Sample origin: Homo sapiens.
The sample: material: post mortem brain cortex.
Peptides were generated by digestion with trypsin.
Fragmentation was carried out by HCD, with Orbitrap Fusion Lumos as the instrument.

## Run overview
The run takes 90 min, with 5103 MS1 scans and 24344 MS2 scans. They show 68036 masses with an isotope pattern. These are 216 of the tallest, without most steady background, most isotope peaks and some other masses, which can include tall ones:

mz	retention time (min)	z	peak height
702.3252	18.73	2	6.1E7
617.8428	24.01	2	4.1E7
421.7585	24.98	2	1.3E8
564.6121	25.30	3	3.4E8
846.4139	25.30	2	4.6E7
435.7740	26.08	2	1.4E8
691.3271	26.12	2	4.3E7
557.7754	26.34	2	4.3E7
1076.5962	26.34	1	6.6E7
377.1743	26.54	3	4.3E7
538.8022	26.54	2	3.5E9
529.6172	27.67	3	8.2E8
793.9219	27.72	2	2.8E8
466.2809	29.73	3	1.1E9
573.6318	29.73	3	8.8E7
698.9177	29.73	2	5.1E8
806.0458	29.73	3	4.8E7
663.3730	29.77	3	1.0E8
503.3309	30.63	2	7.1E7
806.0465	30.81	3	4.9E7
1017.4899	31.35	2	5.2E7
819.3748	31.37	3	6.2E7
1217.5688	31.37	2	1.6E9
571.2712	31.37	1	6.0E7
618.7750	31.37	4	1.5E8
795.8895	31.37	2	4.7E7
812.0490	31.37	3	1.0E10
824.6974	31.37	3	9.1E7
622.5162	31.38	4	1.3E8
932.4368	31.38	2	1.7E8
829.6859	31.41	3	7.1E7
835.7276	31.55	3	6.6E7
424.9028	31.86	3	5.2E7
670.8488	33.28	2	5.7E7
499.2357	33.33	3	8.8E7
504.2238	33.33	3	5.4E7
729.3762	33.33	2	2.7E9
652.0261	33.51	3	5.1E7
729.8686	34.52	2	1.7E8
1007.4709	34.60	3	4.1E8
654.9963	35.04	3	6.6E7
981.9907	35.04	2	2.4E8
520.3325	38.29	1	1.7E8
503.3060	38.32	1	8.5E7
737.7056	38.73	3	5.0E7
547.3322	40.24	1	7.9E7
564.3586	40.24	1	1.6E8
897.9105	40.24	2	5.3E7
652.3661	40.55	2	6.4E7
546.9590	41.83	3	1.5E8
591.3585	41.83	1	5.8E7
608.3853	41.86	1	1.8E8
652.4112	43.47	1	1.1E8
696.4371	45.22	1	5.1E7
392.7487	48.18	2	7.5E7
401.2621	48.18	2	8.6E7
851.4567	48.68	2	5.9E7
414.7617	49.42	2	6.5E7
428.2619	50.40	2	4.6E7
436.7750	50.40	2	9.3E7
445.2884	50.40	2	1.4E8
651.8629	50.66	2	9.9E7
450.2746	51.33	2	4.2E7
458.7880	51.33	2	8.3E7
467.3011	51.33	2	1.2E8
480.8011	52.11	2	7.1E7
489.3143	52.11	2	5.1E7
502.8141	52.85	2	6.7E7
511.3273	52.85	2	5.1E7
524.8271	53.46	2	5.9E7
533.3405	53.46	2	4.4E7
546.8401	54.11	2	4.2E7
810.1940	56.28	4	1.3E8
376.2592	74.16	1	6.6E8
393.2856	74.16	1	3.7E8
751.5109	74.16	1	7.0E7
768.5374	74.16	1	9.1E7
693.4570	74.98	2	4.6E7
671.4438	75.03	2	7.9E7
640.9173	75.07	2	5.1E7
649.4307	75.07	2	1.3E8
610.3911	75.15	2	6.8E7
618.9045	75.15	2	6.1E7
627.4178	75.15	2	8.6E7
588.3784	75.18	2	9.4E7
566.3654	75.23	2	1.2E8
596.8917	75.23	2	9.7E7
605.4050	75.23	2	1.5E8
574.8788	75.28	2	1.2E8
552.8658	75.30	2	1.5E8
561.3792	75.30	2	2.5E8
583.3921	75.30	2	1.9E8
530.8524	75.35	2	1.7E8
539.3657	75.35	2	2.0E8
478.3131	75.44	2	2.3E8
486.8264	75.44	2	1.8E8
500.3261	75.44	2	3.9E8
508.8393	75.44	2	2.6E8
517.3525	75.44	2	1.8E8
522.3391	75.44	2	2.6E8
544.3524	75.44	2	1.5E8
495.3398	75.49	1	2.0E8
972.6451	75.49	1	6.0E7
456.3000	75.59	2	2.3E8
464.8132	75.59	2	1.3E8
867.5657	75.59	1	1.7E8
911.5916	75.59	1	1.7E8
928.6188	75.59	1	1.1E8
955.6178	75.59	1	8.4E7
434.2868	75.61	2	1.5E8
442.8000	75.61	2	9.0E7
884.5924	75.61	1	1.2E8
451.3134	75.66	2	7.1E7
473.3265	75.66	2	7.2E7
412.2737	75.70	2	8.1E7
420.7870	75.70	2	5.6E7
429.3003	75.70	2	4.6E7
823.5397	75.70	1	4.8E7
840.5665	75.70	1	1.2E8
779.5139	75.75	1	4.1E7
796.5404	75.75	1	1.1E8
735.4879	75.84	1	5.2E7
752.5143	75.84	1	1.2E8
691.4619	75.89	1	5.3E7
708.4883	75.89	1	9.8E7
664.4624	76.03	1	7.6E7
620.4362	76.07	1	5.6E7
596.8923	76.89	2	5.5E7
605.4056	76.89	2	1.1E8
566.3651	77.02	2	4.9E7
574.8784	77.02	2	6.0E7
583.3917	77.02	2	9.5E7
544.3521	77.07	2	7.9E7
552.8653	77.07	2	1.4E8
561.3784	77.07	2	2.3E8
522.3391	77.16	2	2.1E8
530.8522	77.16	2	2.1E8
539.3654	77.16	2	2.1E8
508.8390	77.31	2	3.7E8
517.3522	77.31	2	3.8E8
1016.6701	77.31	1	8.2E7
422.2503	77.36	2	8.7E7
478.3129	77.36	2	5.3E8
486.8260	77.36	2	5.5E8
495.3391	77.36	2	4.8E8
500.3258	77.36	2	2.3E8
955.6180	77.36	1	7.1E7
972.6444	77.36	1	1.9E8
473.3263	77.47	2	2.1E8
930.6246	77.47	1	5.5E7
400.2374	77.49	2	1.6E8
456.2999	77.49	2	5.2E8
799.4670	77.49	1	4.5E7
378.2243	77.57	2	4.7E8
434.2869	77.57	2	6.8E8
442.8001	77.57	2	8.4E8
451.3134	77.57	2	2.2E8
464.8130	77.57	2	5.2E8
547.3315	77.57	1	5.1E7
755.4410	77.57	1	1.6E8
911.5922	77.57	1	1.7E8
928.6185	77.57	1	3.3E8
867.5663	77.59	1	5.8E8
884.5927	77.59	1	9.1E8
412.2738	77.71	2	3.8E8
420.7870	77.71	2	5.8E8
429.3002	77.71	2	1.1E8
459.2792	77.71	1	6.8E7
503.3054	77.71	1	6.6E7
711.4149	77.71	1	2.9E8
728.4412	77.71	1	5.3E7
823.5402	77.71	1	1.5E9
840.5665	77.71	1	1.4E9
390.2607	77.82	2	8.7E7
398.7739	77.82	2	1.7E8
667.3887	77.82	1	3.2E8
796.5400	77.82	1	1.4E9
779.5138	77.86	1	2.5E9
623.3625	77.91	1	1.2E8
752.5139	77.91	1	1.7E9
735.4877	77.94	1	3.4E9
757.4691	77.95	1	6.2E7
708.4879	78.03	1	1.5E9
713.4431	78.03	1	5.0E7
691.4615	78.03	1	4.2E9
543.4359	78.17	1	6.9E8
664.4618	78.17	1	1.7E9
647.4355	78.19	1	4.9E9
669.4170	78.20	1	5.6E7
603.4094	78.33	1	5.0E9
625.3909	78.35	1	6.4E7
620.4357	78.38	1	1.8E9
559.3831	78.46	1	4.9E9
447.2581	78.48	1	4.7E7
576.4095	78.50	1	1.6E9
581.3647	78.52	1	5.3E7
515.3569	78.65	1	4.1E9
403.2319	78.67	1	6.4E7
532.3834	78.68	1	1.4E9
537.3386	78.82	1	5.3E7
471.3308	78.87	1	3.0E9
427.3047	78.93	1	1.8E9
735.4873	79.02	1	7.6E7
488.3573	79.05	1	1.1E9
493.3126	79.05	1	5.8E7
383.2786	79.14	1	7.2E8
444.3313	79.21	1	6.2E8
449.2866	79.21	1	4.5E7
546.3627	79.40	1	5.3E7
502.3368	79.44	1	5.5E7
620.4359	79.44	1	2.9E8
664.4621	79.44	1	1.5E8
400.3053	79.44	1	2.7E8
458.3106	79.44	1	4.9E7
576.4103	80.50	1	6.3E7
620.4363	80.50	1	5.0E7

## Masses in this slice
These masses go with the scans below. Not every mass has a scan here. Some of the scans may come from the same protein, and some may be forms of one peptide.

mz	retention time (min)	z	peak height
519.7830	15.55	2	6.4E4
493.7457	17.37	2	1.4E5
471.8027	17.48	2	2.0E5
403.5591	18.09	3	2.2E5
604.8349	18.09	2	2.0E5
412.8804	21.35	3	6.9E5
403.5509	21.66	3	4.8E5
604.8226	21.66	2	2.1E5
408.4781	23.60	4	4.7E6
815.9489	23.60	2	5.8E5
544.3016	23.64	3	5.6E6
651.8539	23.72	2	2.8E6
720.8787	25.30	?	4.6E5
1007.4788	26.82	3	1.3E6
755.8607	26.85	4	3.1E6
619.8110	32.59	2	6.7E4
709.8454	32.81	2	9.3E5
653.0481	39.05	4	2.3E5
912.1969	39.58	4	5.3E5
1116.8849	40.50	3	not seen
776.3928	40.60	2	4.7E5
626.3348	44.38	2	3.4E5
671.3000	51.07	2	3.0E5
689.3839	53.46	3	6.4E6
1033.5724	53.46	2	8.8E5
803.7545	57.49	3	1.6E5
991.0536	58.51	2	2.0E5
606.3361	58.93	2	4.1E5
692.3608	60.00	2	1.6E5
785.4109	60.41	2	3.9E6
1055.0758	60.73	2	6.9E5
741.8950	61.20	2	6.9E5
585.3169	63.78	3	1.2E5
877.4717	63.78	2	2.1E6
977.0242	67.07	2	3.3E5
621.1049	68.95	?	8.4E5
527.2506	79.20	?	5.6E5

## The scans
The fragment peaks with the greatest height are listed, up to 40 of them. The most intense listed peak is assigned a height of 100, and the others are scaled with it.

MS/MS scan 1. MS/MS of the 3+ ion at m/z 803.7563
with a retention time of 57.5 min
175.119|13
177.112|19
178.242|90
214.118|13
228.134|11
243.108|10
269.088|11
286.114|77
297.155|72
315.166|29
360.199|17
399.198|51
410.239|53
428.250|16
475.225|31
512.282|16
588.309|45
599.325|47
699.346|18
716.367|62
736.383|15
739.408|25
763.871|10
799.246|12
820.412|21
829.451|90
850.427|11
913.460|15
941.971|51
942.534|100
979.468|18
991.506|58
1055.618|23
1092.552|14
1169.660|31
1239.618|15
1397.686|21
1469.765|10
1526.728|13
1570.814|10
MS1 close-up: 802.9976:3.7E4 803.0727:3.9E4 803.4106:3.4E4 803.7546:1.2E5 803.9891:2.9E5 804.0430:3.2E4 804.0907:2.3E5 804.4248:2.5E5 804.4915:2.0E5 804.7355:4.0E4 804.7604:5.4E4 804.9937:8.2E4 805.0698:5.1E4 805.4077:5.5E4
Sequence: (+43.01)-GLTIVGSVLEGTFLENHPQAQR
Conf.: 0.80
Source protein: Solute carrier family 12 member 5 (SLC12A5, Q9H2X9), if the peptide is right
What each peak is:
mz,ion
175.119,y1
214.118,b2
297.155,b3-H2O
315.166,b3
410.239,b4-H2O
428.250,b4
599.325,y5
699.346,y12^2
736.383,y6
763.871,y13^2
820.412,y14^2
850.427,y7
913.460,y16^2
941.971,y17^2
979.468,y8
991.506,y18^2
1092.552,y9
1239.618,y10
1397.686,y12
1526.728,y13

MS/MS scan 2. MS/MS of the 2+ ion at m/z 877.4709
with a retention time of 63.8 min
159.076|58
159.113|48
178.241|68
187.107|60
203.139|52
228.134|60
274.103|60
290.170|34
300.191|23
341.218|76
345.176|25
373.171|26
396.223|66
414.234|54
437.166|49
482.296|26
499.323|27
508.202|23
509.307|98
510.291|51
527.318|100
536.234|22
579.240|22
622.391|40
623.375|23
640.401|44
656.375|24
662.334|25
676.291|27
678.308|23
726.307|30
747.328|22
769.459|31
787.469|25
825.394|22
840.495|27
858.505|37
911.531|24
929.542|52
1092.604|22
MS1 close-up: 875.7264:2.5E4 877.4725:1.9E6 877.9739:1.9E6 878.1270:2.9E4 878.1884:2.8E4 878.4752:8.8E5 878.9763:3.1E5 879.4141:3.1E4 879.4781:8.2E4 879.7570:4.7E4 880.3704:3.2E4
Sequence: SVINLLFAAYTGDVSAL
Conf.: 0.99
Source protein: Glutaminase kidney isoform, mitochondrial (GLS, O94925)
What each peak is:
mz,ion
159.076,int(TG)
159.113,a2
187.107,b2
203.139,y2
228.134,int(IN)
274.103,int(TGD)
290.170,y3
300.191,b3
341.218,int(INL)
373.171,int(TGDV)
396.223,b4-H2O
414.234,b4
437.166,int(YTGD)
499.323,a5
509.307,b5-H2O
510.291,b5-NH3
527.318,b5
622.391,b6-H2O
623.375,b6-NH3
640.401,b6
662.334,y7
769.459,b7-H2O
787.469,b7
825.394,y8
840.495,b8-H2O
858.505,b8
911.531,b9-H2O
929.542,b9
1092.604,b10

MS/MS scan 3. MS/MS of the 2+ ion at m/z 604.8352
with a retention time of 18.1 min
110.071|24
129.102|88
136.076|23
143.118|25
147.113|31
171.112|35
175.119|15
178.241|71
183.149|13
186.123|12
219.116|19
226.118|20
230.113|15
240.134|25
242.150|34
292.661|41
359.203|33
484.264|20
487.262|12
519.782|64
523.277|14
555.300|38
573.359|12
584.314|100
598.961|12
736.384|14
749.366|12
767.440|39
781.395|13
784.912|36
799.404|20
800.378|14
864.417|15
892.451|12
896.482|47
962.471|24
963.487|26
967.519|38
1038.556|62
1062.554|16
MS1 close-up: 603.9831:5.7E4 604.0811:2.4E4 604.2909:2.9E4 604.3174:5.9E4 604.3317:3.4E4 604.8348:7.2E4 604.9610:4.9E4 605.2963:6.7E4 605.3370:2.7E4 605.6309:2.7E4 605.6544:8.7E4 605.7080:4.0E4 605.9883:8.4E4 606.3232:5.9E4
Sequence: VAAAEGHVEVVK
Conf.: 0.99
Source protein: Glutaminase kidney isoform, mitochondrial (GLS, O94925)
What each peak is:
mz,ion
110.071,imm(H)
129.102,y1-H2O
143.118,a2
147.113,y1
171.112,b2
242.150,b3
484.264,y9^2
519.782,y10^2
555.300,y11^2
573.359,y5
767.440,y7
864.417,b9
896.482,y8
963.487,b10
967.519,y9
1038.556,y10
1062.554,b11

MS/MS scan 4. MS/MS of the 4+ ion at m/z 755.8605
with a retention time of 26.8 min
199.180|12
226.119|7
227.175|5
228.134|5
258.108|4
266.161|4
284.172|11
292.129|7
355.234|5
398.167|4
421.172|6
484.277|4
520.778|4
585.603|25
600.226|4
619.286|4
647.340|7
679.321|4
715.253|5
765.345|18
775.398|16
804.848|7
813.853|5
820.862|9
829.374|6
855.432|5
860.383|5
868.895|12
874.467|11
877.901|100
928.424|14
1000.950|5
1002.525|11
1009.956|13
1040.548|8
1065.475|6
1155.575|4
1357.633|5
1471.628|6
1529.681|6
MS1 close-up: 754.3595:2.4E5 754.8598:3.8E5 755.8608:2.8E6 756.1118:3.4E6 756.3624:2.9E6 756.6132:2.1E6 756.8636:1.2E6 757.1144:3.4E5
Sequence: ILQEYQVQYTPQGDSDN(+0.98)GKENQTVHK
Conf.: 0.99
Source protein: Glutaminase kidney isoform, mitochondrial (GLS, O94925)
What each peak is:
mz,ion
199.180,a2
226.119,int(PQ)
227.175,b2
228.134,int(QV)
258.108,int(QE)
266.161,y2-H2O
284.172,y2
292.129,int(YQ)
355.234,b3
398.167,int(PQGD)
421.172,int(QEY)
484.277,b4
520.778,y9^2
585.603,y16^3
600.226,int(PQGDSD)
619.286,y17^3
647.340,b5
679.321,y12^2
765.345,y14^2
775.398,b6
820.862,y15-NH3^2
829.374,y15^2
855.432,y7
868.895,y16-H2O^2
874.467,b7
877.901,y16^2
928.424,y17^2
1000.950,y18-H2O^2
1002.525,b8
1009.956,y18^2
1040.548,y9
1065.475,y19-NH3^2
1155.575,y10
1357.633,y12
1529.681,y14

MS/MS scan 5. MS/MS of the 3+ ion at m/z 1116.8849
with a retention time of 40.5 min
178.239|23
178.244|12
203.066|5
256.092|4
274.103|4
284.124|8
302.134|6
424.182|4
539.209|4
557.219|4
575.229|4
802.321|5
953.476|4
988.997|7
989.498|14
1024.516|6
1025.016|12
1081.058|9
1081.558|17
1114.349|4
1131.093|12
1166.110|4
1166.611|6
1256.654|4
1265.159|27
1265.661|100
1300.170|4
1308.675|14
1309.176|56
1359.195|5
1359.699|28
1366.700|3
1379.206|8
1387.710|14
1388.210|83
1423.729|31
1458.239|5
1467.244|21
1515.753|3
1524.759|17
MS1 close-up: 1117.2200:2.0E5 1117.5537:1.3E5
Sequence: DSVDSAGTSPTAVLAAGEEVGAGGGPGGGRPGAGTPLR
Conf.: 0.90
Source protein: Tumor protein p63-regulated gene 1-like protein (TPRG1L, Q5T0D9)
What each peak is:
mz,ion
203.066,b2
256.092,int(DSA-H2O)
274.103,int(DSA)
284.124,b3-H2O
302.134,b3
557.219,b6-H2O
575.229,b6
802.321,b9-H2O
953.476,y22^2
988.997,y23^2
989.498,y23^2 isotope
1024.516,y24^2
1025.016,y24^2 isotope
1081.058,y25^2
1081.558,y25^2 isotope
1166.110,y27^2
1166.611,y27^2 isotope
1256.654,y29-NH3^2
1265.159,y29^2
1300.170,y30-NH3^2
1308.675,y30^2
1359.195,y31^2
1379.206,y32-NH3^2
1387.710,y32^2
1458.239,y34-NH3^2
1515.753,y35-NH3^2

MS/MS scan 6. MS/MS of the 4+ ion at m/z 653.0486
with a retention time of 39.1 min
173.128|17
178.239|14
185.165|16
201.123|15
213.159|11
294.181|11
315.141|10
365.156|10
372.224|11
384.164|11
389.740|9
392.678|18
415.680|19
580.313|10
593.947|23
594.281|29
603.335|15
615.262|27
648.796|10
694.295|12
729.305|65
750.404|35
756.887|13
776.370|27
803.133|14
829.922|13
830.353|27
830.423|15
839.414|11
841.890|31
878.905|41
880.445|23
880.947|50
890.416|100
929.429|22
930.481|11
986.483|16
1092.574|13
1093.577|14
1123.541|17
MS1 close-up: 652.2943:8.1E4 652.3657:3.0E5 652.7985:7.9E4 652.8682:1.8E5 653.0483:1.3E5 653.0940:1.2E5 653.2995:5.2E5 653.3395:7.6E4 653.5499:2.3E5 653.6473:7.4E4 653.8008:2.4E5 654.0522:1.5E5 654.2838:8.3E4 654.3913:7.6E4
Sequence: (+43.01)-DRWNNTPMDEALHFGHHDVFK
Conf.: 0.85
Source protein: Glutaminase kidney isoform, mitochondrial (GLS, O94925)
What each peak is:
mz,ion
294.181,y2
315.141,b2
365.156,b5^2
415.680,b6^2
593.947,y15^3
594.281,y15^3 isotope
615.262,b4
648.796,prec-NH3^4
729.305,b5
776.370,y13^2
830.353,b6
839.414,y7
841.890,y14^2
890.416,y15^2
986.483,y8
1123.541,y9

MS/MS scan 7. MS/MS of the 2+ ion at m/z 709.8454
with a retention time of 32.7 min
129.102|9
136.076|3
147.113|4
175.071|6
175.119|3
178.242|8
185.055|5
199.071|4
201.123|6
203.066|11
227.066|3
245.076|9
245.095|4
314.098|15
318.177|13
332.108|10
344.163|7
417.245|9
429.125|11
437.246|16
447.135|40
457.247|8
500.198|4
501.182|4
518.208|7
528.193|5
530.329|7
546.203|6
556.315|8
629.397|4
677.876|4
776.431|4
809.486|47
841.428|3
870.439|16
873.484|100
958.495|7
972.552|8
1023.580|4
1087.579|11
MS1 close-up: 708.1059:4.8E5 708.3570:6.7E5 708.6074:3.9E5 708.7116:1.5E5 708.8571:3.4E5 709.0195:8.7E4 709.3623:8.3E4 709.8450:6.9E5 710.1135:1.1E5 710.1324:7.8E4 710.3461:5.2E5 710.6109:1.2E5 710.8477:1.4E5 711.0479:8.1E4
Sequence: DSEDVPM(+15.99)VLVGNK
Conf.: 0.99
Source protein: GTPase KRas (KRAS, P01116)
What each peak is:
mz,ion
129.102,y1-H2O
147.113,y1
175.071,a2
185.055,b2-H2O
203.066,b2
227.066,int(ED-H2O)
245.076,int(ED)
245.095,int(PM(+15.99))
314.098,b3-H2O
318.177,y3
332.108,b3
344.163,int(VPM(+15.99))
417.245,y4
429.125,b4-H2O
437.246,y8^2
447.135,b4
457.247,int(PM(+15.99)VL)
518.208,a5
528.193,b5-H2O
530.329,y5
546.203,b5
556.315,int(PM(+15.99)VLV)
629.397,y6
776.431,y7
809.486,y8-CH4SO
873.484,y8
972.552,y9
1023.580,y10-CH4SO
1087.579,y10

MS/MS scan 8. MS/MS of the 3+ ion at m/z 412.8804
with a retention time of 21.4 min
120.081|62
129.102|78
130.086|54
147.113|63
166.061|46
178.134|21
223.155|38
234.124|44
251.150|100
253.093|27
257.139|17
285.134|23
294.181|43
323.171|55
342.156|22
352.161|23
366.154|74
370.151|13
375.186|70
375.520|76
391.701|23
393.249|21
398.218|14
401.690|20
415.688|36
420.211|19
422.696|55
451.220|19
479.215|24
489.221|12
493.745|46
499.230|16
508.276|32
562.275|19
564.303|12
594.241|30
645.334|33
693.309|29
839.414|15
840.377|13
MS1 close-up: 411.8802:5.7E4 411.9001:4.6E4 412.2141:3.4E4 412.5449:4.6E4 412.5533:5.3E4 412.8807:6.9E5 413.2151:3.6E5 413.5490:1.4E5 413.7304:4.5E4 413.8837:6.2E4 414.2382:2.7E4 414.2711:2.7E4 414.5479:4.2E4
Sequence: LHFGHHDVFK
Conf.: 0.99
Source protein: Glutaminase kidney isoform, mitochondrial (GLS, O94925)
What each peak is:
mz,ion
120.081,imm(F)
129.102,y1-H2O
130.086,y1-NH3
147.113,y1
223.155,a2
251.150,b2
253.093,int(HD)
257.139,int(HF-CO)
285.134,int(HF)
294.181,y2
323.171,y5^2
342.156,int(HFG)
352.161,int(HDV)
375.186,y9^3
375.520,y9^3 isotope
391.701,y6^2
393.249,y3
398.218,b3
420.211,y7^2
422.696,b7^2
479.215,int(HFGH)
489.221,int(HHDV)
493.745,y8^2
499.230,int(HDVF)
508.276,y4
562.275,y9^2
645.334,y5
839.414,y7

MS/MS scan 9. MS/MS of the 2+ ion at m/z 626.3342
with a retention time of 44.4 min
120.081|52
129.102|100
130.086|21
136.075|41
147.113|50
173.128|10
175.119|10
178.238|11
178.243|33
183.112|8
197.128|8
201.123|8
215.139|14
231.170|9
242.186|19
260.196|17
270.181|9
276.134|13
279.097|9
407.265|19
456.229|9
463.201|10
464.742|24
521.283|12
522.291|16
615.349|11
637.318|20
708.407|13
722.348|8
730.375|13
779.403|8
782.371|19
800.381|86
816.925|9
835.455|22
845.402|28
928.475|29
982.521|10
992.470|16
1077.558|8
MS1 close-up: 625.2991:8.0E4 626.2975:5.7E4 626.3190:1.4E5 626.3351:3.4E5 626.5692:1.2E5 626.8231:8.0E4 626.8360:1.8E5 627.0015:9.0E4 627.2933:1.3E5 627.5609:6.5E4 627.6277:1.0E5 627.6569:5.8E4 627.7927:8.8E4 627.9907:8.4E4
Sequence: (-17.03)-QVLKYDDFLK
Conf.: 0.99
Source protein: Rho GTPase-activating protein 1 (ARHGAP1, Q07960)
What each peak is:
mz,ion
120.081,imm(F)
129.102,y1-H2O
130.086,y1-NH3
136.075,imm(Y)
147.113,y1
183.112,a2
242.186,y2-H2O
260.196,y2
279.097,int(YD)
407.265,y3
456.229,y7-NH3^2
464.742,y7^2
521.283,y8^2
522.291,y4
615.349,b5
637.318,y5
730.375,b6
782.371,y6-H2O
800.381,y6
845.402,b7
928.475,y7
992.470,b8

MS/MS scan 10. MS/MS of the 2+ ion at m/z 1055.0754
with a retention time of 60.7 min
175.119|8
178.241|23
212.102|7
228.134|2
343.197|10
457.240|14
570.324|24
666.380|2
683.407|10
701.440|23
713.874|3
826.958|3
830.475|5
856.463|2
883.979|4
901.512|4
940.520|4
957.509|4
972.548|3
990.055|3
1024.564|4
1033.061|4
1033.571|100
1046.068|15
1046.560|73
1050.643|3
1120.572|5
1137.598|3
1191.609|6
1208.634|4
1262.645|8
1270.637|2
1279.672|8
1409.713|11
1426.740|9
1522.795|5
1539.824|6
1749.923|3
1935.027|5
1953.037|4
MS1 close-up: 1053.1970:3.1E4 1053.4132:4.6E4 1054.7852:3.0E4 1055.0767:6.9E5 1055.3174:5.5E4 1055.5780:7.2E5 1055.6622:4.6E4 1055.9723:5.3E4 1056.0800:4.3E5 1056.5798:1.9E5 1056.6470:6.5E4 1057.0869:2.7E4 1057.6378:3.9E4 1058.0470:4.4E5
Sequence: (+43.01)-SVINLLFAAYTGDVSALRR
Conf.: 0.85
Source protein: Glutaminase kidney isoform, mitochondrial (GLS, O94925)
What each peak is:
mz,ion
175.119,y1
212.102,b2-H2O
228.134,int(IN)
343.197,b3
457.240,b4
570.324,b5
666.380,b6-NH3
683.407,b6
701.440,y6
713.874,y13^2
826.958,y15^2
830.475,b7
856.463,y8-NH3
883.979,y16^2
901.512,b8
940.520,y17^2
957.509,y9-NH3
972.548,b9
990.055,y18^2
1046.068,prec-H2O^2
1046.560,prec-NH3^2
1120.572,y10-NH3
1137.598,y10
1191.609,y11-NH3
1208.634,y11
1262.645,y12-NH3
1279.672,y12
1409.713,y13-NH3
1426.740,y13
1522.795,y14-NH3
1539.824,y14
1749.923,y16-NH3
1935.027,b18

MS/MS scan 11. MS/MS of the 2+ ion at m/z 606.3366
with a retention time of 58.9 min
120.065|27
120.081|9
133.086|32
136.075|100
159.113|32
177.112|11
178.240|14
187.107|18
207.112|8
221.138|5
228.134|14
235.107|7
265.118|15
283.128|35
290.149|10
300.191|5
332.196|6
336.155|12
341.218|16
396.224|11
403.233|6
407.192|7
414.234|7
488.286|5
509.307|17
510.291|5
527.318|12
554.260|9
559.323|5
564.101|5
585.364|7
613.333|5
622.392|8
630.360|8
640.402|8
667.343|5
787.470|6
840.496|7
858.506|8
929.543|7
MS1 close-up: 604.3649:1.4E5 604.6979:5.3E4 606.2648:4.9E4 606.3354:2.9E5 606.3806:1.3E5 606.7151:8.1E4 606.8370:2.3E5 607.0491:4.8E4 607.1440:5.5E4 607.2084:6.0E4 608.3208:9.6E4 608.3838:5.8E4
Against scan 2, this peptide measures about 542.27 Da lighter. Recurring here: scan 2's b2, b3, b4, b5, b6, b7, b8 and b9. Shifted by that mass: that scan's y7 to 120.065 (y1 here), y8 to 283.128 (y2 here).
Sequence: SVINLLFAAYT
Conf.: 0.99
Source protein: Glutaminase kidney isoform, mitochondrial (GLS, O94925)
What each peak is:
mz,ion
120.065,y1
120.081,imm(F)
136.075,imm(Y)
159.113,a2
187.107,b2
207.112,int(AY-CO)
228.134,int(IN)
235.107,int(AY)
265.118,y2-H2O
283.128,y2
290.149,int(FAA)
300.191,b3
332.196,int(LFA)
336.155,y3-H2O
341.218,int(INL)
396.224,b4-H2O
403.233,int(LFAA)
407.192,y4-H2O
414.234,b4
488.286,int(NLLF)
509.307,b5-H2O
510.291,b5-NH3
527.318,b5
554.260,y5-H2O
622.392,b6-H2O
640.402,b6
667.343,y6-H2O
787.470,b7
840.496,b8-H2O
858.506,b8
929.543,b9

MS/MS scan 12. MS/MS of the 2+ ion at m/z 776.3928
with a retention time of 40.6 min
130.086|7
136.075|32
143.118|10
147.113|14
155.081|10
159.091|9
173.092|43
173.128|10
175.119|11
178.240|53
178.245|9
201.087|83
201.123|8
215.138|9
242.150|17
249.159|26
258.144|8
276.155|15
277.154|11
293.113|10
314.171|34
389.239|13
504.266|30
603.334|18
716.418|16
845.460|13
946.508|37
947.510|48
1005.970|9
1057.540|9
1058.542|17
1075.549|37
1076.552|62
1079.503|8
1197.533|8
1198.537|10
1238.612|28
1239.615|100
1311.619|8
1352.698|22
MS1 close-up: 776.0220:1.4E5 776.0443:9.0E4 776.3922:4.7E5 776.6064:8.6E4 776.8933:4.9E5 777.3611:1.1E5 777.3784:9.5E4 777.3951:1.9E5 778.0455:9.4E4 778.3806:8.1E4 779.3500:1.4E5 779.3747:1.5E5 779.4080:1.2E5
Sequence: AEIYETELVDIEK
Conf.: 0.99
Source protein: Beta-soluble NSF attachment protein (NAPB, Q9H115) (or a close relative)
What each peak is:
mz,ion
130.086,y1-NH3
136.075,imm(Y)
147.113,y1
173.092,a2
201.087,b2
249.159,int(IY-CO)
258.144,y2-H2O
276.155,y2
277.154,int(IY)
293.113,int(YE)
314.171,b3
389.239,y3
504.266,y4
603.334,y5
716.418,y6
845.460,y7
946.508,y8
1057.540,y9-H2O
1075.549,y9
1238.612,y10

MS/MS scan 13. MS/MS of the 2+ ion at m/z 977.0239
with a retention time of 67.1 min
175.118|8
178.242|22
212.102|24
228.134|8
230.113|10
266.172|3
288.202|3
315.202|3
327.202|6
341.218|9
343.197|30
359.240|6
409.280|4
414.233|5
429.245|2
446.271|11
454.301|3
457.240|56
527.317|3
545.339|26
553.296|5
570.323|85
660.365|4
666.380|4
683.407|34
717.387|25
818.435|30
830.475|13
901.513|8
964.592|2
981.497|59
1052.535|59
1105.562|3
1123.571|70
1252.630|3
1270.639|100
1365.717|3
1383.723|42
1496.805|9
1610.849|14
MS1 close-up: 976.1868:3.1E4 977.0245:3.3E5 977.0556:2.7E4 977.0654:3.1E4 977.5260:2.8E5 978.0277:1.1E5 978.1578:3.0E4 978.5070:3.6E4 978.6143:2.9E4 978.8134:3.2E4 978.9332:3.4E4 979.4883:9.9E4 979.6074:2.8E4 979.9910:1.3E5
Compared with scan 10, this peptide measures about 156.10 Da lighter. Recurring here: that scan's b3, b4, b5, b6, b7, b8 and y1. Moved by the same mass: scan 10's y6 to 545.339 (y5 here), y10 to 981.497 (y9 here), y11 to 1052.535 (y10 here), y12 to 1123.571 (y11 here), y13 to 1270.639 (y12 here).
Sequence: (+43.01)-SVINLLFAAYTGDVSALR
Conf.: 0.90
Source protein: Glutaminase kidney isoform, mitochondrial (GLS, O94925)
What each peak is:
mz,ion
175.118,y1
212.102,b2-H2O
228.134,int(IN)
230.113,b2
288.202,y2
315.202,a3
327.202,int(VIN)
341.218,int(INL)
343.197,b3
359.240,y3
429.245,y4-NH3
446.271,y4
454.301,int(INLL)
457.240,b4
545.339,y5
553.296,b5-NH3
570.323,b5
660.365,y6
666.380,b6-NH3
683.407,b6
717.387,y7
818.435,y8
830.475,b7
901.513,b8
981.497,y9
1052.535,y10
1105.562,y11-H2O
1123.571,y11
1252.630,y12-H2O
1270.639,y12
1365.717,y13-H2O
1383.723,y13
1496.805,y14
1610.849,y15

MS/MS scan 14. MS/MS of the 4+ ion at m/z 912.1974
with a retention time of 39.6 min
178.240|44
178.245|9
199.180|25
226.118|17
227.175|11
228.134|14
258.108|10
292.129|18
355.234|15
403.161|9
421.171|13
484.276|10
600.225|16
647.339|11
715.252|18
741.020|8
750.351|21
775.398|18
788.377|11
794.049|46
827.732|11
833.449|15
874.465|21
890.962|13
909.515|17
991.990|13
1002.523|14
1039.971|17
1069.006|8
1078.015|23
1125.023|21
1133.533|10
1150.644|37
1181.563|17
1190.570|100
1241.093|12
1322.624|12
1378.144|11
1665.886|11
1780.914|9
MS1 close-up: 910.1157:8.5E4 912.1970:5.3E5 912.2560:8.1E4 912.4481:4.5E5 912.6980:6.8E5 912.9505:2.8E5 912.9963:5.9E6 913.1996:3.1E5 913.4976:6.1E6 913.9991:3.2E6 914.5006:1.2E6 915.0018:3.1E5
Compared with scan 4, this peptide measures about 625.35 Da heavier. Shared peaks include scan 4's b2, b3, b4, b5, b6, b7 and b8. Moved by the same mass, divided by the ion's charge: scan 4's y2 to 909.515 (y8 here), y9 to 1665.886 (y15 here), y9^2 to 833.449 (y15^2 here), y10 to 1780.914 (y16 here), y12^2 to 991.990 (y18^2 here).
Sequence: ILQEYQVQYTPQGDSDN(+0.98)GKENQTVHKNLDGLL
Conf.: 0.90
Source protein: Glutaminase kidney isoform, mitochondrial (GLS, O94925)
What each peak is:
mz,ion
199.180,a2
226.118,int(PQ)
227.175,b2
228.134,int(QV)
258.108,int(QE)
292.129,int(YQ)
355.234,b3
403.161,int(QEY-H2O)
421.171,int(QEY)
484.276,b4
600.225,int(PQGDSD)
647.339,b5
775.398,b6
794.049,y22^3
827.732,y23^3
833.449,y15^2
874.465,b7
890.962,y16^2
909.515,y8
991.990,y18^2
1002.523,b8
1069.006,y20-H2O^2
1078.015,y20^2
1133.533,y21-NH3^2
1181.563,y22-H2O^2
1190.570,y22^2
1241.093,y23^2
1322.624,y24^2
1378.144,y25-NH3^2
1665.886,y15
1780.914,y16

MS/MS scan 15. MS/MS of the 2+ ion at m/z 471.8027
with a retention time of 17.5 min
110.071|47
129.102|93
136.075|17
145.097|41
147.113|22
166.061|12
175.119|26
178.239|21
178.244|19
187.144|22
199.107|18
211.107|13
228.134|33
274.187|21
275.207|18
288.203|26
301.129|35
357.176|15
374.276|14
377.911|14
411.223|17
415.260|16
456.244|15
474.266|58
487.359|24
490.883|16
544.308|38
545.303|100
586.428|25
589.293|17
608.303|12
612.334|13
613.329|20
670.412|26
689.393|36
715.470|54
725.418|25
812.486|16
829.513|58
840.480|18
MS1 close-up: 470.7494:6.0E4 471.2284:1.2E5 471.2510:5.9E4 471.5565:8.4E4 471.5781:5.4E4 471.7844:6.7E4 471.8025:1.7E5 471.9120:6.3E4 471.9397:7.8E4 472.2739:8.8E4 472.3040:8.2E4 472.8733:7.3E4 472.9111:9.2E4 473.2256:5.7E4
Sequence: LNEVIVKK
Conf.: 0.99
Source protein: Solute carrier family 12 member 5 (SLC12A5, Q9H2X9)
What each peak is:
mz,ion
129.102,y1-H2O
147.113,y1
211.107,b2-NH3
228.134,b2
275.207,y2
357.176,b3
374.276,y3
415.260,y7^2
456.244,b4
487.359,y4
586.428,y5
715.470,y6
812.486,y7-NH3
829.513,y7

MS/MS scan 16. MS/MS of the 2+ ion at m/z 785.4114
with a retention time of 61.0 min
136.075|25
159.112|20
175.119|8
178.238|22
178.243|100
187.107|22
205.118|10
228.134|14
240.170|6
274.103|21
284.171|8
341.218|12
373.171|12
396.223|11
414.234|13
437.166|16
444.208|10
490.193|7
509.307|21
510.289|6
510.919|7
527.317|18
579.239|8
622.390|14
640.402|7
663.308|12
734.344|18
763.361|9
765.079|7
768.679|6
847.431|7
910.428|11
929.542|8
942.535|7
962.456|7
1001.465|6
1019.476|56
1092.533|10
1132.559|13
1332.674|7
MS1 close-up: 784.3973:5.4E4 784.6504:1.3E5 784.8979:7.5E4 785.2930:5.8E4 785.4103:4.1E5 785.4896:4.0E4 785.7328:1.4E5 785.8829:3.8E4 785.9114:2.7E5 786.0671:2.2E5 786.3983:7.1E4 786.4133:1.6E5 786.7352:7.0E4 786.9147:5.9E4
Against scan 2, this peptide measures about 184.12 Da lighter. Recurring here: that scan's b2, b4, b5, b6 and b9.
Sequence: SVINLLFAAYTGDVS
Conf.: 0.90
Source protein: Glutaminase kidney isoform, mitochondrial (GLS, O94925)
What each peak is:
mz,ion
136.075,imm(Y)
159.112,a2
187.107,b2
205.118,y2
274.103,int(TGD)
341.218,int(INL)
373.171,int(TGDV)
396.223,b4-H2O
414.234,b4
437.166,int(YTGD)
509.307,b5-H2O
510.289,b5-NH3
527.317,b5
622.390,b6-H2O
640.402,b6
929.542,b9

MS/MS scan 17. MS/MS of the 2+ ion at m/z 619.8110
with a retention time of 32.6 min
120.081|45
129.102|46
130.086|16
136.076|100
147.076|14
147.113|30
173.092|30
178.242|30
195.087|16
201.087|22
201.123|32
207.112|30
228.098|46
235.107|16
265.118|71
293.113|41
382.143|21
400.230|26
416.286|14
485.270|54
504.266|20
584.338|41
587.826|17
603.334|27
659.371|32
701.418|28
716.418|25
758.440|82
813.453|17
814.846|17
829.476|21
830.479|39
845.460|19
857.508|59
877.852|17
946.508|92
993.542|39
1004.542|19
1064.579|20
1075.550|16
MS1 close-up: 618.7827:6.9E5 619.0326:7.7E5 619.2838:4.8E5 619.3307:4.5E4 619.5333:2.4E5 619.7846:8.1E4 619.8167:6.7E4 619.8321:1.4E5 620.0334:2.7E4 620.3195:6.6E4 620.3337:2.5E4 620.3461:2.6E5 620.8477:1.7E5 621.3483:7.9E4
Compared with scan 12, the neutral mass is about 313.16 Da lighter. Recurring here: scan 12's y1, y4, y5, y6, y7, y8 and y9.
Sequence: YETELVDIEK
Conf.: 0.99
Source protein: Beta-soluble NSF attachment protein (NAPB, Q9H115) (or a close relative)
What each peak is:
mz,ion
129.102,y1-H2O
130.086,y1-NH3
136.076,imm(Y)
147.113,y1
265.118,a2
293.113,b2
504.266,y4
603.334,y5
716.418,y6
845.460,y7
946.508,y8
1075.550,y9

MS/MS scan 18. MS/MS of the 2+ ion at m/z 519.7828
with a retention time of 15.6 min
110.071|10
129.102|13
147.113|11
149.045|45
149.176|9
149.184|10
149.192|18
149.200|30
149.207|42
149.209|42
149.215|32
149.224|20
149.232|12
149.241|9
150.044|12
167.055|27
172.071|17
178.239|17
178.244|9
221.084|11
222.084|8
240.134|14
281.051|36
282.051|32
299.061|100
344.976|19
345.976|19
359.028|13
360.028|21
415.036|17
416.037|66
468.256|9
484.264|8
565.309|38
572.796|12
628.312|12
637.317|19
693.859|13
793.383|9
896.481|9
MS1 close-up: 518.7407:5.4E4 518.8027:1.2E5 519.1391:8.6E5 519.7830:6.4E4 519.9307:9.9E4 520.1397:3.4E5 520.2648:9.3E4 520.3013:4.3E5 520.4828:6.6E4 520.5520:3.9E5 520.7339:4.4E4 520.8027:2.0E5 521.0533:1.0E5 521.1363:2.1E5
Against scan 3, this peptide measures about 170.10 Da lighter. Recurring here: scan 3's y1, y8 and y9^2. Moved by the same mass: that scan's b10 to 793.383 (b8 here).
Sequence: AAEGHVEVVK
Conf.: 0.70
Source protein: Glutaminase kidney isoform, mitochondrial (GLS, O94925), if the peptide is right
What each peak is:
mz,ion
110.071,imm(H)
129.102,y1-H2O
147.113,y1
484.264,y9^2
793.383,b8
896.481,y8

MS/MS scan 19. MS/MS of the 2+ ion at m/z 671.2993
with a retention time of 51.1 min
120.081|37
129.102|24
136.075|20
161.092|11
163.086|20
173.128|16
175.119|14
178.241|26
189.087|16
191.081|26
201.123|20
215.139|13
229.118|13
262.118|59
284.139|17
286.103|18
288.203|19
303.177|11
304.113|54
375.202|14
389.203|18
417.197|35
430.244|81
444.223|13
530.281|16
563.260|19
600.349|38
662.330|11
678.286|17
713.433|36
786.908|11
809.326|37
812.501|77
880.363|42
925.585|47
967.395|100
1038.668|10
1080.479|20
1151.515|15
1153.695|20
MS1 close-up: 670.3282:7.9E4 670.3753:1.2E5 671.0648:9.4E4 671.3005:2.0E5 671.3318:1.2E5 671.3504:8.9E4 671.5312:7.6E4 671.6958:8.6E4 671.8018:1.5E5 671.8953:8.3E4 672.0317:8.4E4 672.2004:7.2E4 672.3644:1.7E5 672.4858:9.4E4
Sequence: (+43.01)-FALSAMDMEQR
Conf.: 0.85
Source protein: Glutaminase kidney isoform, mitochondrial (GLS, O94925)
What each peak is:
mz,ion
120.081,imm(F)
163.086,a1
173.128,int(LS-CO)
175.119,y1
191.081,b1
201.123,int(LS)
262.118,b2
303.177,y2
375.202,b3
444.223,b4-H2O
563.260,y4
678.286,y5
809.326,y6
880.363,y7
967.395,y8
1080.479,y9
1151.515,y10

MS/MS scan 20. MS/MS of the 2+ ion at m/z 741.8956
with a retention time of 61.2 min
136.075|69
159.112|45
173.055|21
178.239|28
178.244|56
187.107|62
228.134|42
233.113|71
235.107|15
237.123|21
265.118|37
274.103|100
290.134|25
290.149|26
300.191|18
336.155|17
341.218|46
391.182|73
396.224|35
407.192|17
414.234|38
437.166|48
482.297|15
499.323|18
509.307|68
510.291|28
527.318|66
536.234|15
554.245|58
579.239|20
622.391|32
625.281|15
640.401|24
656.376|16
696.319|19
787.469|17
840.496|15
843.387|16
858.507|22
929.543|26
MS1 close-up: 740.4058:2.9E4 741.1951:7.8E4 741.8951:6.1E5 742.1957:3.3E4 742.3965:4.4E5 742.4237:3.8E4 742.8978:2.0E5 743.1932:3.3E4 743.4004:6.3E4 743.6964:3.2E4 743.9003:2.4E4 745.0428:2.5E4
Relative to scan 16, the neutral mass is about 87.03 Da lighter. Shared peaks include scan 16's b2, b4, b5, b6 and b9.
Sequence: SVINLLFAAYTGDV
Conf.: 0.99
Source protein: Glutaminase kidney isoform, mitochondrial (GLS, O94925)
What each peak is:
mz,ion
136.075,imm(Y)
159.112,a2
173.055,int(GD)
187.107,b2
228.134,int(IN)
233.113,y2
235.107,int(AY)
237.123,int(YT-CO)
265.118,int(YT)
274.103,int(TGD)
290.134,y3
290.149,int(FAA)
300.191,b3
336.155,int(AYT)
341.218,int(INL)
391.182,y4
396.224,b4-H2O
407.192,int(AAYT)
414.234,b4
437.166,int(YTGD)
499.323,a5
509.307,b5-H2O
510.291,b5-NH3
527.318,b5
536.234,y5-H2O
554.245,y5
622.391,b6-H2O
625.281,y6
640.401,b6
696.319,y7
787.469,b7
840.496,b8-H2O
843.387,y8
858.507,b8
929.543,b9

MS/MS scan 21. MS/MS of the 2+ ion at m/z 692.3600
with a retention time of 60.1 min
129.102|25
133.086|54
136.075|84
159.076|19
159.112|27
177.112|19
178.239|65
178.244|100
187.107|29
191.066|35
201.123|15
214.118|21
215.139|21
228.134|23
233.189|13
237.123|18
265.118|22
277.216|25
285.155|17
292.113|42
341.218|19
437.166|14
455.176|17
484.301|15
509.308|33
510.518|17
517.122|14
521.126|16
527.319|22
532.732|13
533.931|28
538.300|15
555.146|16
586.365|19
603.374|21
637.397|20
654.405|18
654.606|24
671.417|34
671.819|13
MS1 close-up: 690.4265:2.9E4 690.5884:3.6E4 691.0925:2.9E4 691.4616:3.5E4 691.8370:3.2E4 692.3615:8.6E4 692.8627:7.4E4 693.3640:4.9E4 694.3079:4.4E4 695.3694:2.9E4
Compared with scan 20, this peptide measures about 99.07 Da lighter. The peaks in common include that scan's b2 and b5. Shifted by that mass: scan 20's y3 to 191.066 (y2 here), y4 to 292.113 (y3 here), y5 to 455.176 (y4 here).
Sequence: SVINLLFAAYTGD
Conf.: 0.80
Source protein: Glutaminase kidney isoform, mitochondrial (GLS, O94925), if the peptide is right
What each peak is:
mz,ion
136.075,imm(Y)
159.112,a2
187.107,b2
191.066,y2
292.113,y3
341.218,int(INL)
437.166,y4-H2O
455.176,y4
509.308,b5-H2O
527.319,b5

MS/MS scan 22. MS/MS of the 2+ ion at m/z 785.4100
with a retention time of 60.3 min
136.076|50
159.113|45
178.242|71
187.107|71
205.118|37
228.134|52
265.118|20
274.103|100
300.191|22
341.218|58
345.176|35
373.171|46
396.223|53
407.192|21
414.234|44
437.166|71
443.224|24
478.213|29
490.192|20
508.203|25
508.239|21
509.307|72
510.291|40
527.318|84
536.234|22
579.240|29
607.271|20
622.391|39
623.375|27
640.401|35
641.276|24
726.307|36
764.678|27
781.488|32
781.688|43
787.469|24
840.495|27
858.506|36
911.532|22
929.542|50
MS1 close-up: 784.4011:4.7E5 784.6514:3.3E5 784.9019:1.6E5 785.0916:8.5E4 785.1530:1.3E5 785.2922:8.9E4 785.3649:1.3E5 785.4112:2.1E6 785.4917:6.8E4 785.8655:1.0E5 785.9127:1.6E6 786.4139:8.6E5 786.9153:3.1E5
The same precursor as scan 16. Shared peaks include scan 16's b2, b4, b5, b6, b9 and y2.
Sequence: SVINLLFAAYTGDVS
Conf.: 0.99
Source protein: Glutaminase kidney isoform, mitochondrial (GLS, O94925)
What each peak is:
mz,ion
136.076,imm(Y)
159.113,a2
187.107,b2
205.118,y2
228.134,int(IN)
265.118,int(YT)
274.103,int(TGD)
300.191,b3
341.218,int(INL)
373.171,int(TGDV)
396.223,b4-H2O
407.192,int(AAYT)
414.234,b4
437.166,int(YTGD)
478.213,y5
509.307,b5-H2O
510.291,b5-NH3
527.318,b5
622.391,b6-H2O
623.375,b6-NH3
640.401,b6
641.276,y6
787.469,b7
840.495,b8-H2O
858.506,b8
911.532,b9-H2O
929.542,b9

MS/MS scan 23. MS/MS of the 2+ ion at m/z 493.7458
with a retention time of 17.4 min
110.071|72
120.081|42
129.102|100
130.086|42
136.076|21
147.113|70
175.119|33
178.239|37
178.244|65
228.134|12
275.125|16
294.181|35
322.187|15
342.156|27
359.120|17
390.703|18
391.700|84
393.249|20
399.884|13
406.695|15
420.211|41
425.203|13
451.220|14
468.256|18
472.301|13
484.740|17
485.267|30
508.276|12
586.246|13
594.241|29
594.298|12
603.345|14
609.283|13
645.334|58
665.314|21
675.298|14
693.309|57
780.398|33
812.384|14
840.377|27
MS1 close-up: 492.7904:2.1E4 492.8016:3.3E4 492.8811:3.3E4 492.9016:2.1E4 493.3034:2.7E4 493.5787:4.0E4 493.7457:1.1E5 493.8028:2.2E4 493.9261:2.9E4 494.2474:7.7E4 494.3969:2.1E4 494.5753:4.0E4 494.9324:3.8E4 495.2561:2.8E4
Against scan 8, this peptide measures about 250.14 Da lighter. Shared peaks include that scan's y1, y2, y3, y4, y5, y6^2 and y7^2.
Sequence: FGHHDVFK
Conf.: 0.99
Source protein: Glutaminase kidney isoform, mitochondrial (GLS, O94925)
What each peak is:
mz,ion
110.071,imm(H)
120.081,imm(F)
129.102,y1-H2O
130.086,y1-NH3
147.113,y1
275.125,int(HH)
294.181,y2
342.156,b3
391.700,y6^2
393.249,y3
420.211,y7^2
484.740,prec-H2O^2
508.276,y4
594.241,b5
645.334,y5
665.314,a6
675.298,b6-H2O
693.309,b6
812.384,a7
840.377,b7

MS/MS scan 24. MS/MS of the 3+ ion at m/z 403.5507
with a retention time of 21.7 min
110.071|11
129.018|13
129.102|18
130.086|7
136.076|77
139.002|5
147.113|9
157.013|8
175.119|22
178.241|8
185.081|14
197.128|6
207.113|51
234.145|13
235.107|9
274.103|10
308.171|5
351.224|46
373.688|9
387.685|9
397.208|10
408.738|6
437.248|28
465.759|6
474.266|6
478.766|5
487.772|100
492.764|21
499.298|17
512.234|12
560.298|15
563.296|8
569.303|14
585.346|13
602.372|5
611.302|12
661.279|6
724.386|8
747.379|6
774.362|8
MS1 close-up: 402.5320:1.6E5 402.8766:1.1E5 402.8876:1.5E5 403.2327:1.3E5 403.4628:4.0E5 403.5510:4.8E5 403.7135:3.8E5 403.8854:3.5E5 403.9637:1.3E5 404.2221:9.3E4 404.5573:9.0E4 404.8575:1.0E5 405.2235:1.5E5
Sequence: AYTGDVSALRR
Conf.: 0.99
Source protein: Glutaminase kidney isoform, mitochondrial (GLS, O94925)
What each peak is:
mz,ion
136.076,imm(Y)
175.119,y1
207.113,a2
235.107,b2
274.103,int(TGD)
351.224,y6^2
408.738,y7^2
437.248,y8^2
478.766,y9-H2O^2
487.772,y9^2
560.298,y10-H2O^2
569.303,y10^2
585.346,y5-NH3
602.372,y5

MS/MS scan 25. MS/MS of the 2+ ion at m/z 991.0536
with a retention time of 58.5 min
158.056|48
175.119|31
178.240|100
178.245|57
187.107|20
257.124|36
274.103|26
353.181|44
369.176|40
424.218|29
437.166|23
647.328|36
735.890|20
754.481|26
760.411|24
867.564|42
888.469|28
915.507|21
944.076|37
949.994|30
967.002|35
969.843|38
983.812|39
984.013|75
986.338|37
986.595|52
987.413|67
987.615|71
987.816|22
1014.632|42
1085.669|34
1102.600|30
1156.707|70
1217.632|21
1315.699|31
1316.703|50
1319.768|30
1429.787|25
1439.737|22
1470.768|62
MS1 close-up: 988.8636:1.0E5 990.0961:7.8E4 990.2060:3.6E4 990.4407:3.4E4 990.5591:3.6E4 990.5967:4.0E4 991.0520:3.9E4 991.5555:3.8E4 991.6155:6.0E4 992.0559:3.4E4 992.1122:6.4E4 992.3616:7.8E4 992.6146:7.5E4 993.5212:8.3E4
Against scan 2, the neutral mass is about 227.17 Da heavier. Moved by the same mass: scan 2's b5 to 754.481 (b7 here), b6 to 867.564 (b8 here), b7 to 1014.632 (b9 here), b8 to 1085.669 (b10 here), b9 to 1156.707 (b11 here).
Sequence: VKSVINLLFAAYTGDVSAL
Conf.: 0.90
Source protein: Glutaminase kidney isoform, mitochondrial (GLS, O94925)
What each peak is:
mz,ion
754.481,b7
867.564,b8
1014.632,b9
1085.669,b10
1156.707,b11
1319.768,b12

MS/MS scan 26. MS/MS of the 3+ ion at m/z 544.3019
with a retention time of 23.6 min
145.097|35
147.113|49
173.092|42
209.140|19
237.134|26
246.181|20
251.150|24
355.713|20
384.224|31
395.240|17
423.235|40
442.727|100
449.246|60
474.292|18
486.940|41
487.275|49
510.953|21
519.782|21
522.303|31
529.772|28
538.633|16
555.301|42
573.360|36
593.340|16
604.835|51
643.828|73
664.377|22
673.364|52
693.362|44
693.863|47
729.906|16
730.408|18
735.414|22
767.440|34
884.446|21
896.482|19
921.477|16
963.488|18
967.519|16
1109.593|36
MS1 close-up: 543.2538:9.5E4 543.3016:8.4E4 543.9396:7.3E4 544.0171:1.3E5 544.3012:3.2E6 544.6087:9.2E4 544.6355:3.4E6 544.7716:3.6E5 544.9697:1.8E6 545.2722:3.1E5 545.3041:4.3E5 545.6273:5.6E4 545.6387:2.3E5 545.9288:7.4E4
Compared with scan 3, the neutral mass is about 422.23 Da heavier. The peaks in common include scan 3's y1, y5, y7, y8, y9, y10^2 and y11^2. Shifted by that mass: scan 3's b2 to 593.340 (b6 here), b3 to 664.377 (b7 here).
Sequence: TALHVAAAEGHVEVVK
Conf.: 0.99
Source protein: Glutaminase kidney isoform, mitochondrial (GLS, O94925)
What each peak is:
mz,ion
145.097,a2
147.113,y1
173.092,b2
209.140,int(HV-CO)
237.134,int(HV)
246.181,y2
251.150,int(LH)
355.713,y6^2
384.224,y7^2
395.240,a4
423.235,b4
449.246,y13^3
474.292,y4
486.940,y14^3
487.275,y14^3 isotope
519.782,y10^2
522.303,b5
529.772,b11^2
555.301,y11^2
573.360,y5
593.340,b6
604.835,y12^2
643.828,b13^2
664.377,b7
673.364,y13^2
693.362,b14^2
693.863,b14^2 isotope
729.906,y14^2
730.408,y14^2 isotope
735.414,b8
767.440,y7
896.482,y8
921.477,b10
967.519,y9
1109.593,y11

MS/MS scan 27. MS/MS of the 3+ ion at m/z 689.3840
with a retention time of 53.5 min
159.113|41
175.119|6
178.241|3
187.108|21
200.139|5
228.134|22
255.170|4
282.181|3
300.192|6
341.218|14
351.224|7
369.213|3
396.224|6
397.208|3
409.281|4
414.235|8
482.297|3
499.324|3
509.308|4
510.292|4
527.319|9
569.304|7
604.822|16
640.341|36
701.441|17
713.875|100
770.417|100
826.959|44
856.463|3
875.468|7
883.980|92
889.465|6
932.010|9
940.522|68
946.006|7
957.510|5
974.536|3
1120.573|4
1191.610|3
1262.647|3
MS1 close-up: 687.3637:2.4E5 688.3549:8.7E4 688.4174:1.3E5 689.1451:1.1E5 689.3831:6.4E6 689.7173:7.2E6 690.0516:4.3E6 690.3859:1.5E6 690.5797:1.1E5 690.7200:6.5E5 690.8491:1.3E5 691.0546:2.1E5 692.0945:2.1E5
Relative to scan 10, the neutral mass is about 43.01 Da lighter. Shared peaks include scan 10's y1, y6, y13^2, y15^2, y16^2 and y17^2. Shifted by that mass: scan 10's b3 to 300.192, b4 to 414.235, b5 to 527.319.
Sequence: SVINLLFAAYTGDVSALRR
Conf.: 0.99
Source protein: Glutaminase kidney isoform, mitochondrial (GLS, O94925)
What each peak is:
mz,ion
159.113,a2
175.119,y1
187.108,b2
200.139,int(IN-CO)
228.134,int(IN)
282.181,b3-H2O
300.192,b3
341.218,int(INL)
351.224,y6^2
396.224,b4-H2O
397.208,b4-NH3
414.235,b4
499.324,a5
509.308,b5-H2O
510.292,b5-NH3
527.319,b5
569.304,y10^2
604.822,y11^2
640.341,y12^2
701.441,y6
713.875,y13^2
770.417,y14^2
826.959,y15^2
856.463,y8-NH3
875.468,y16-NH3^2
883.980,y16^2
932.010,y17-NH3^2
940.522,y17^2
957.510,y9-NH3
974.536,y9
1120.573,y10-NH3
1191.610,y11-NH3
1262.647,y12-NH3

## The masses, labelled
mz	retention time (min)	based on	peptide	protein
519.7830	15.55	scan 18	AAEGHVEVVK (uncertain)	GLS, if the peptide is right
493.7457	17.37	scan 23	FGHHDVFK	GLS
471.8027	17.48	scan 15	LNEVIVKK	SLC12A5
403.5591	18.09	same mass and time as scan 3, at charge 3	VAAAEGHVEVVK	GLS
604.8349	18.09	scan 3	VAAAEGHVEVVK	GLS
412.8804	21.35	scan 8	LHFGHHDVFK	GLS
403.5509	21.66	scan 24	AYTGDVSALRR	GLS
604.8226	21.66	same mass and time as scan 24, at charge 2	AYTGDVSALRR	GLS
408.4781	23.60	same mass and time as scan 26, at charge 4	TALHVAAAEGHVEVVK	GLS
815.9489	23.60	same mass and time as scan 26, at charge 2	TALHVAAAEGHVEVVK	GLS
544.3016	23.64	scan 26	TALHVAAAEGHVEVVK	GLS
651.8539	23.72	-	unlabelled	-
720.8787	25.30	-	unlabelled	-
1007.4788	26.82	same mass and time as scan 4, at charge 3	ILQEYQVQYTPQGDSDN(+0.98)GKENQTVHK	GLS
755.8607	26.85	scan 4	ILQEYQVQYTPQGDSDN(+0.98)GKENQTVHK	GLS
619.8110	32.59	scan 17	YETELVDIEK	NAPB (or a close relative)
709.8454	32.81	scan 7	DSEDVPM(+15.99)VLVGNK	KRAS
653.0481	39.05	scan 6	(+43.01)-DRWNNTPMDEALHFGHHDVFK	GLS
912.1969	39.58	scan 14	ILQEYQVQYTPQGDSDN(+0.98)GKENQTVHKNLDGLL	GLS
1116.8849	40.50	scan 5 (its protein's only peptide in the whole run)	DSVDSAGTSPTAVLAAGEEVGAGGGPGGGRPGAGTPLR	TPRG1L (rests on one peptide)
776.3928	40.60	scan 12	AEIYETELVDIEK	NAPB (or a close relative)
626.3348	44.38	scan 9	(-17.03)-QVLKYDDFLK	ARHGAP1
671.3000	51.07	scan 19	(+43.01)-FALSAMDMEQR	GLS
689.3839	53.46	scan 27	SVINLLFAAYTGDVSALRR	GLS
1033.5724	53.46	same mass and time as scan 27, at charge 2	SVINLLFAAYTGDVSALRR	GLS
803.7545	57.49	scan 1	(+43.01)-GLTIVGSVLEGTFLENHPQAQR (uncertain)	SLC12A5, if the peptide is right
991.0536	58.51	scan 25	VKSVINLLFAAYTGDVSAL	GLS
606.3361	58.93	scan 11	SVINLLFAAYT	GLS
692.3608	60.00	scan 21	SVINLLFAAYTGD (uncertain)	GLS, if the peptide is right
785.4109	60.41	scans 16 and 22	SVINLLFAAYTGDVS	GLS
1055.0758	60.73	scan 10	(+43.01)-SVINLLFAAYTGDVSALRR	GLS
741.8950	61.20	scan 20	SVINLLFAAYTGDV	GLS
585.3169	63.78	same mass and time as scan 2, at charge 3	SVINLLFAAYTGDVSAL	GLS
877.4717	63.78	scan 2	SVINLLFAAYTGDVSAL	GLS
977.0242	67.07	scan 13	(+43.01)-SVINLLFAAYTGDVSALR	GLS
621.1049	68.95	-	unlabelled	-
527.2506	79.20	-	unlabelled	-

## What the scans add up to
- Scans 2, 3, 4, 6, 8, 10, 11, 13, 14, 16, 19, 20, 22, 23, 24, 25, 26 and 27: 16 peptides of Glutaminase kidney isoform, mitochondrial (GLS, O94925). These scans cover residues 551-582, 588-603 and 617-669 of its 669 residues. Scans 18 and 21 may belong here too.
- Scans 12 and 17: 2 peptides of Beta-soluble NSF attachment protein (NAPB, Q9H115). These scans cover residues 128-140 of its 298 residues. Each could also come from a close relative.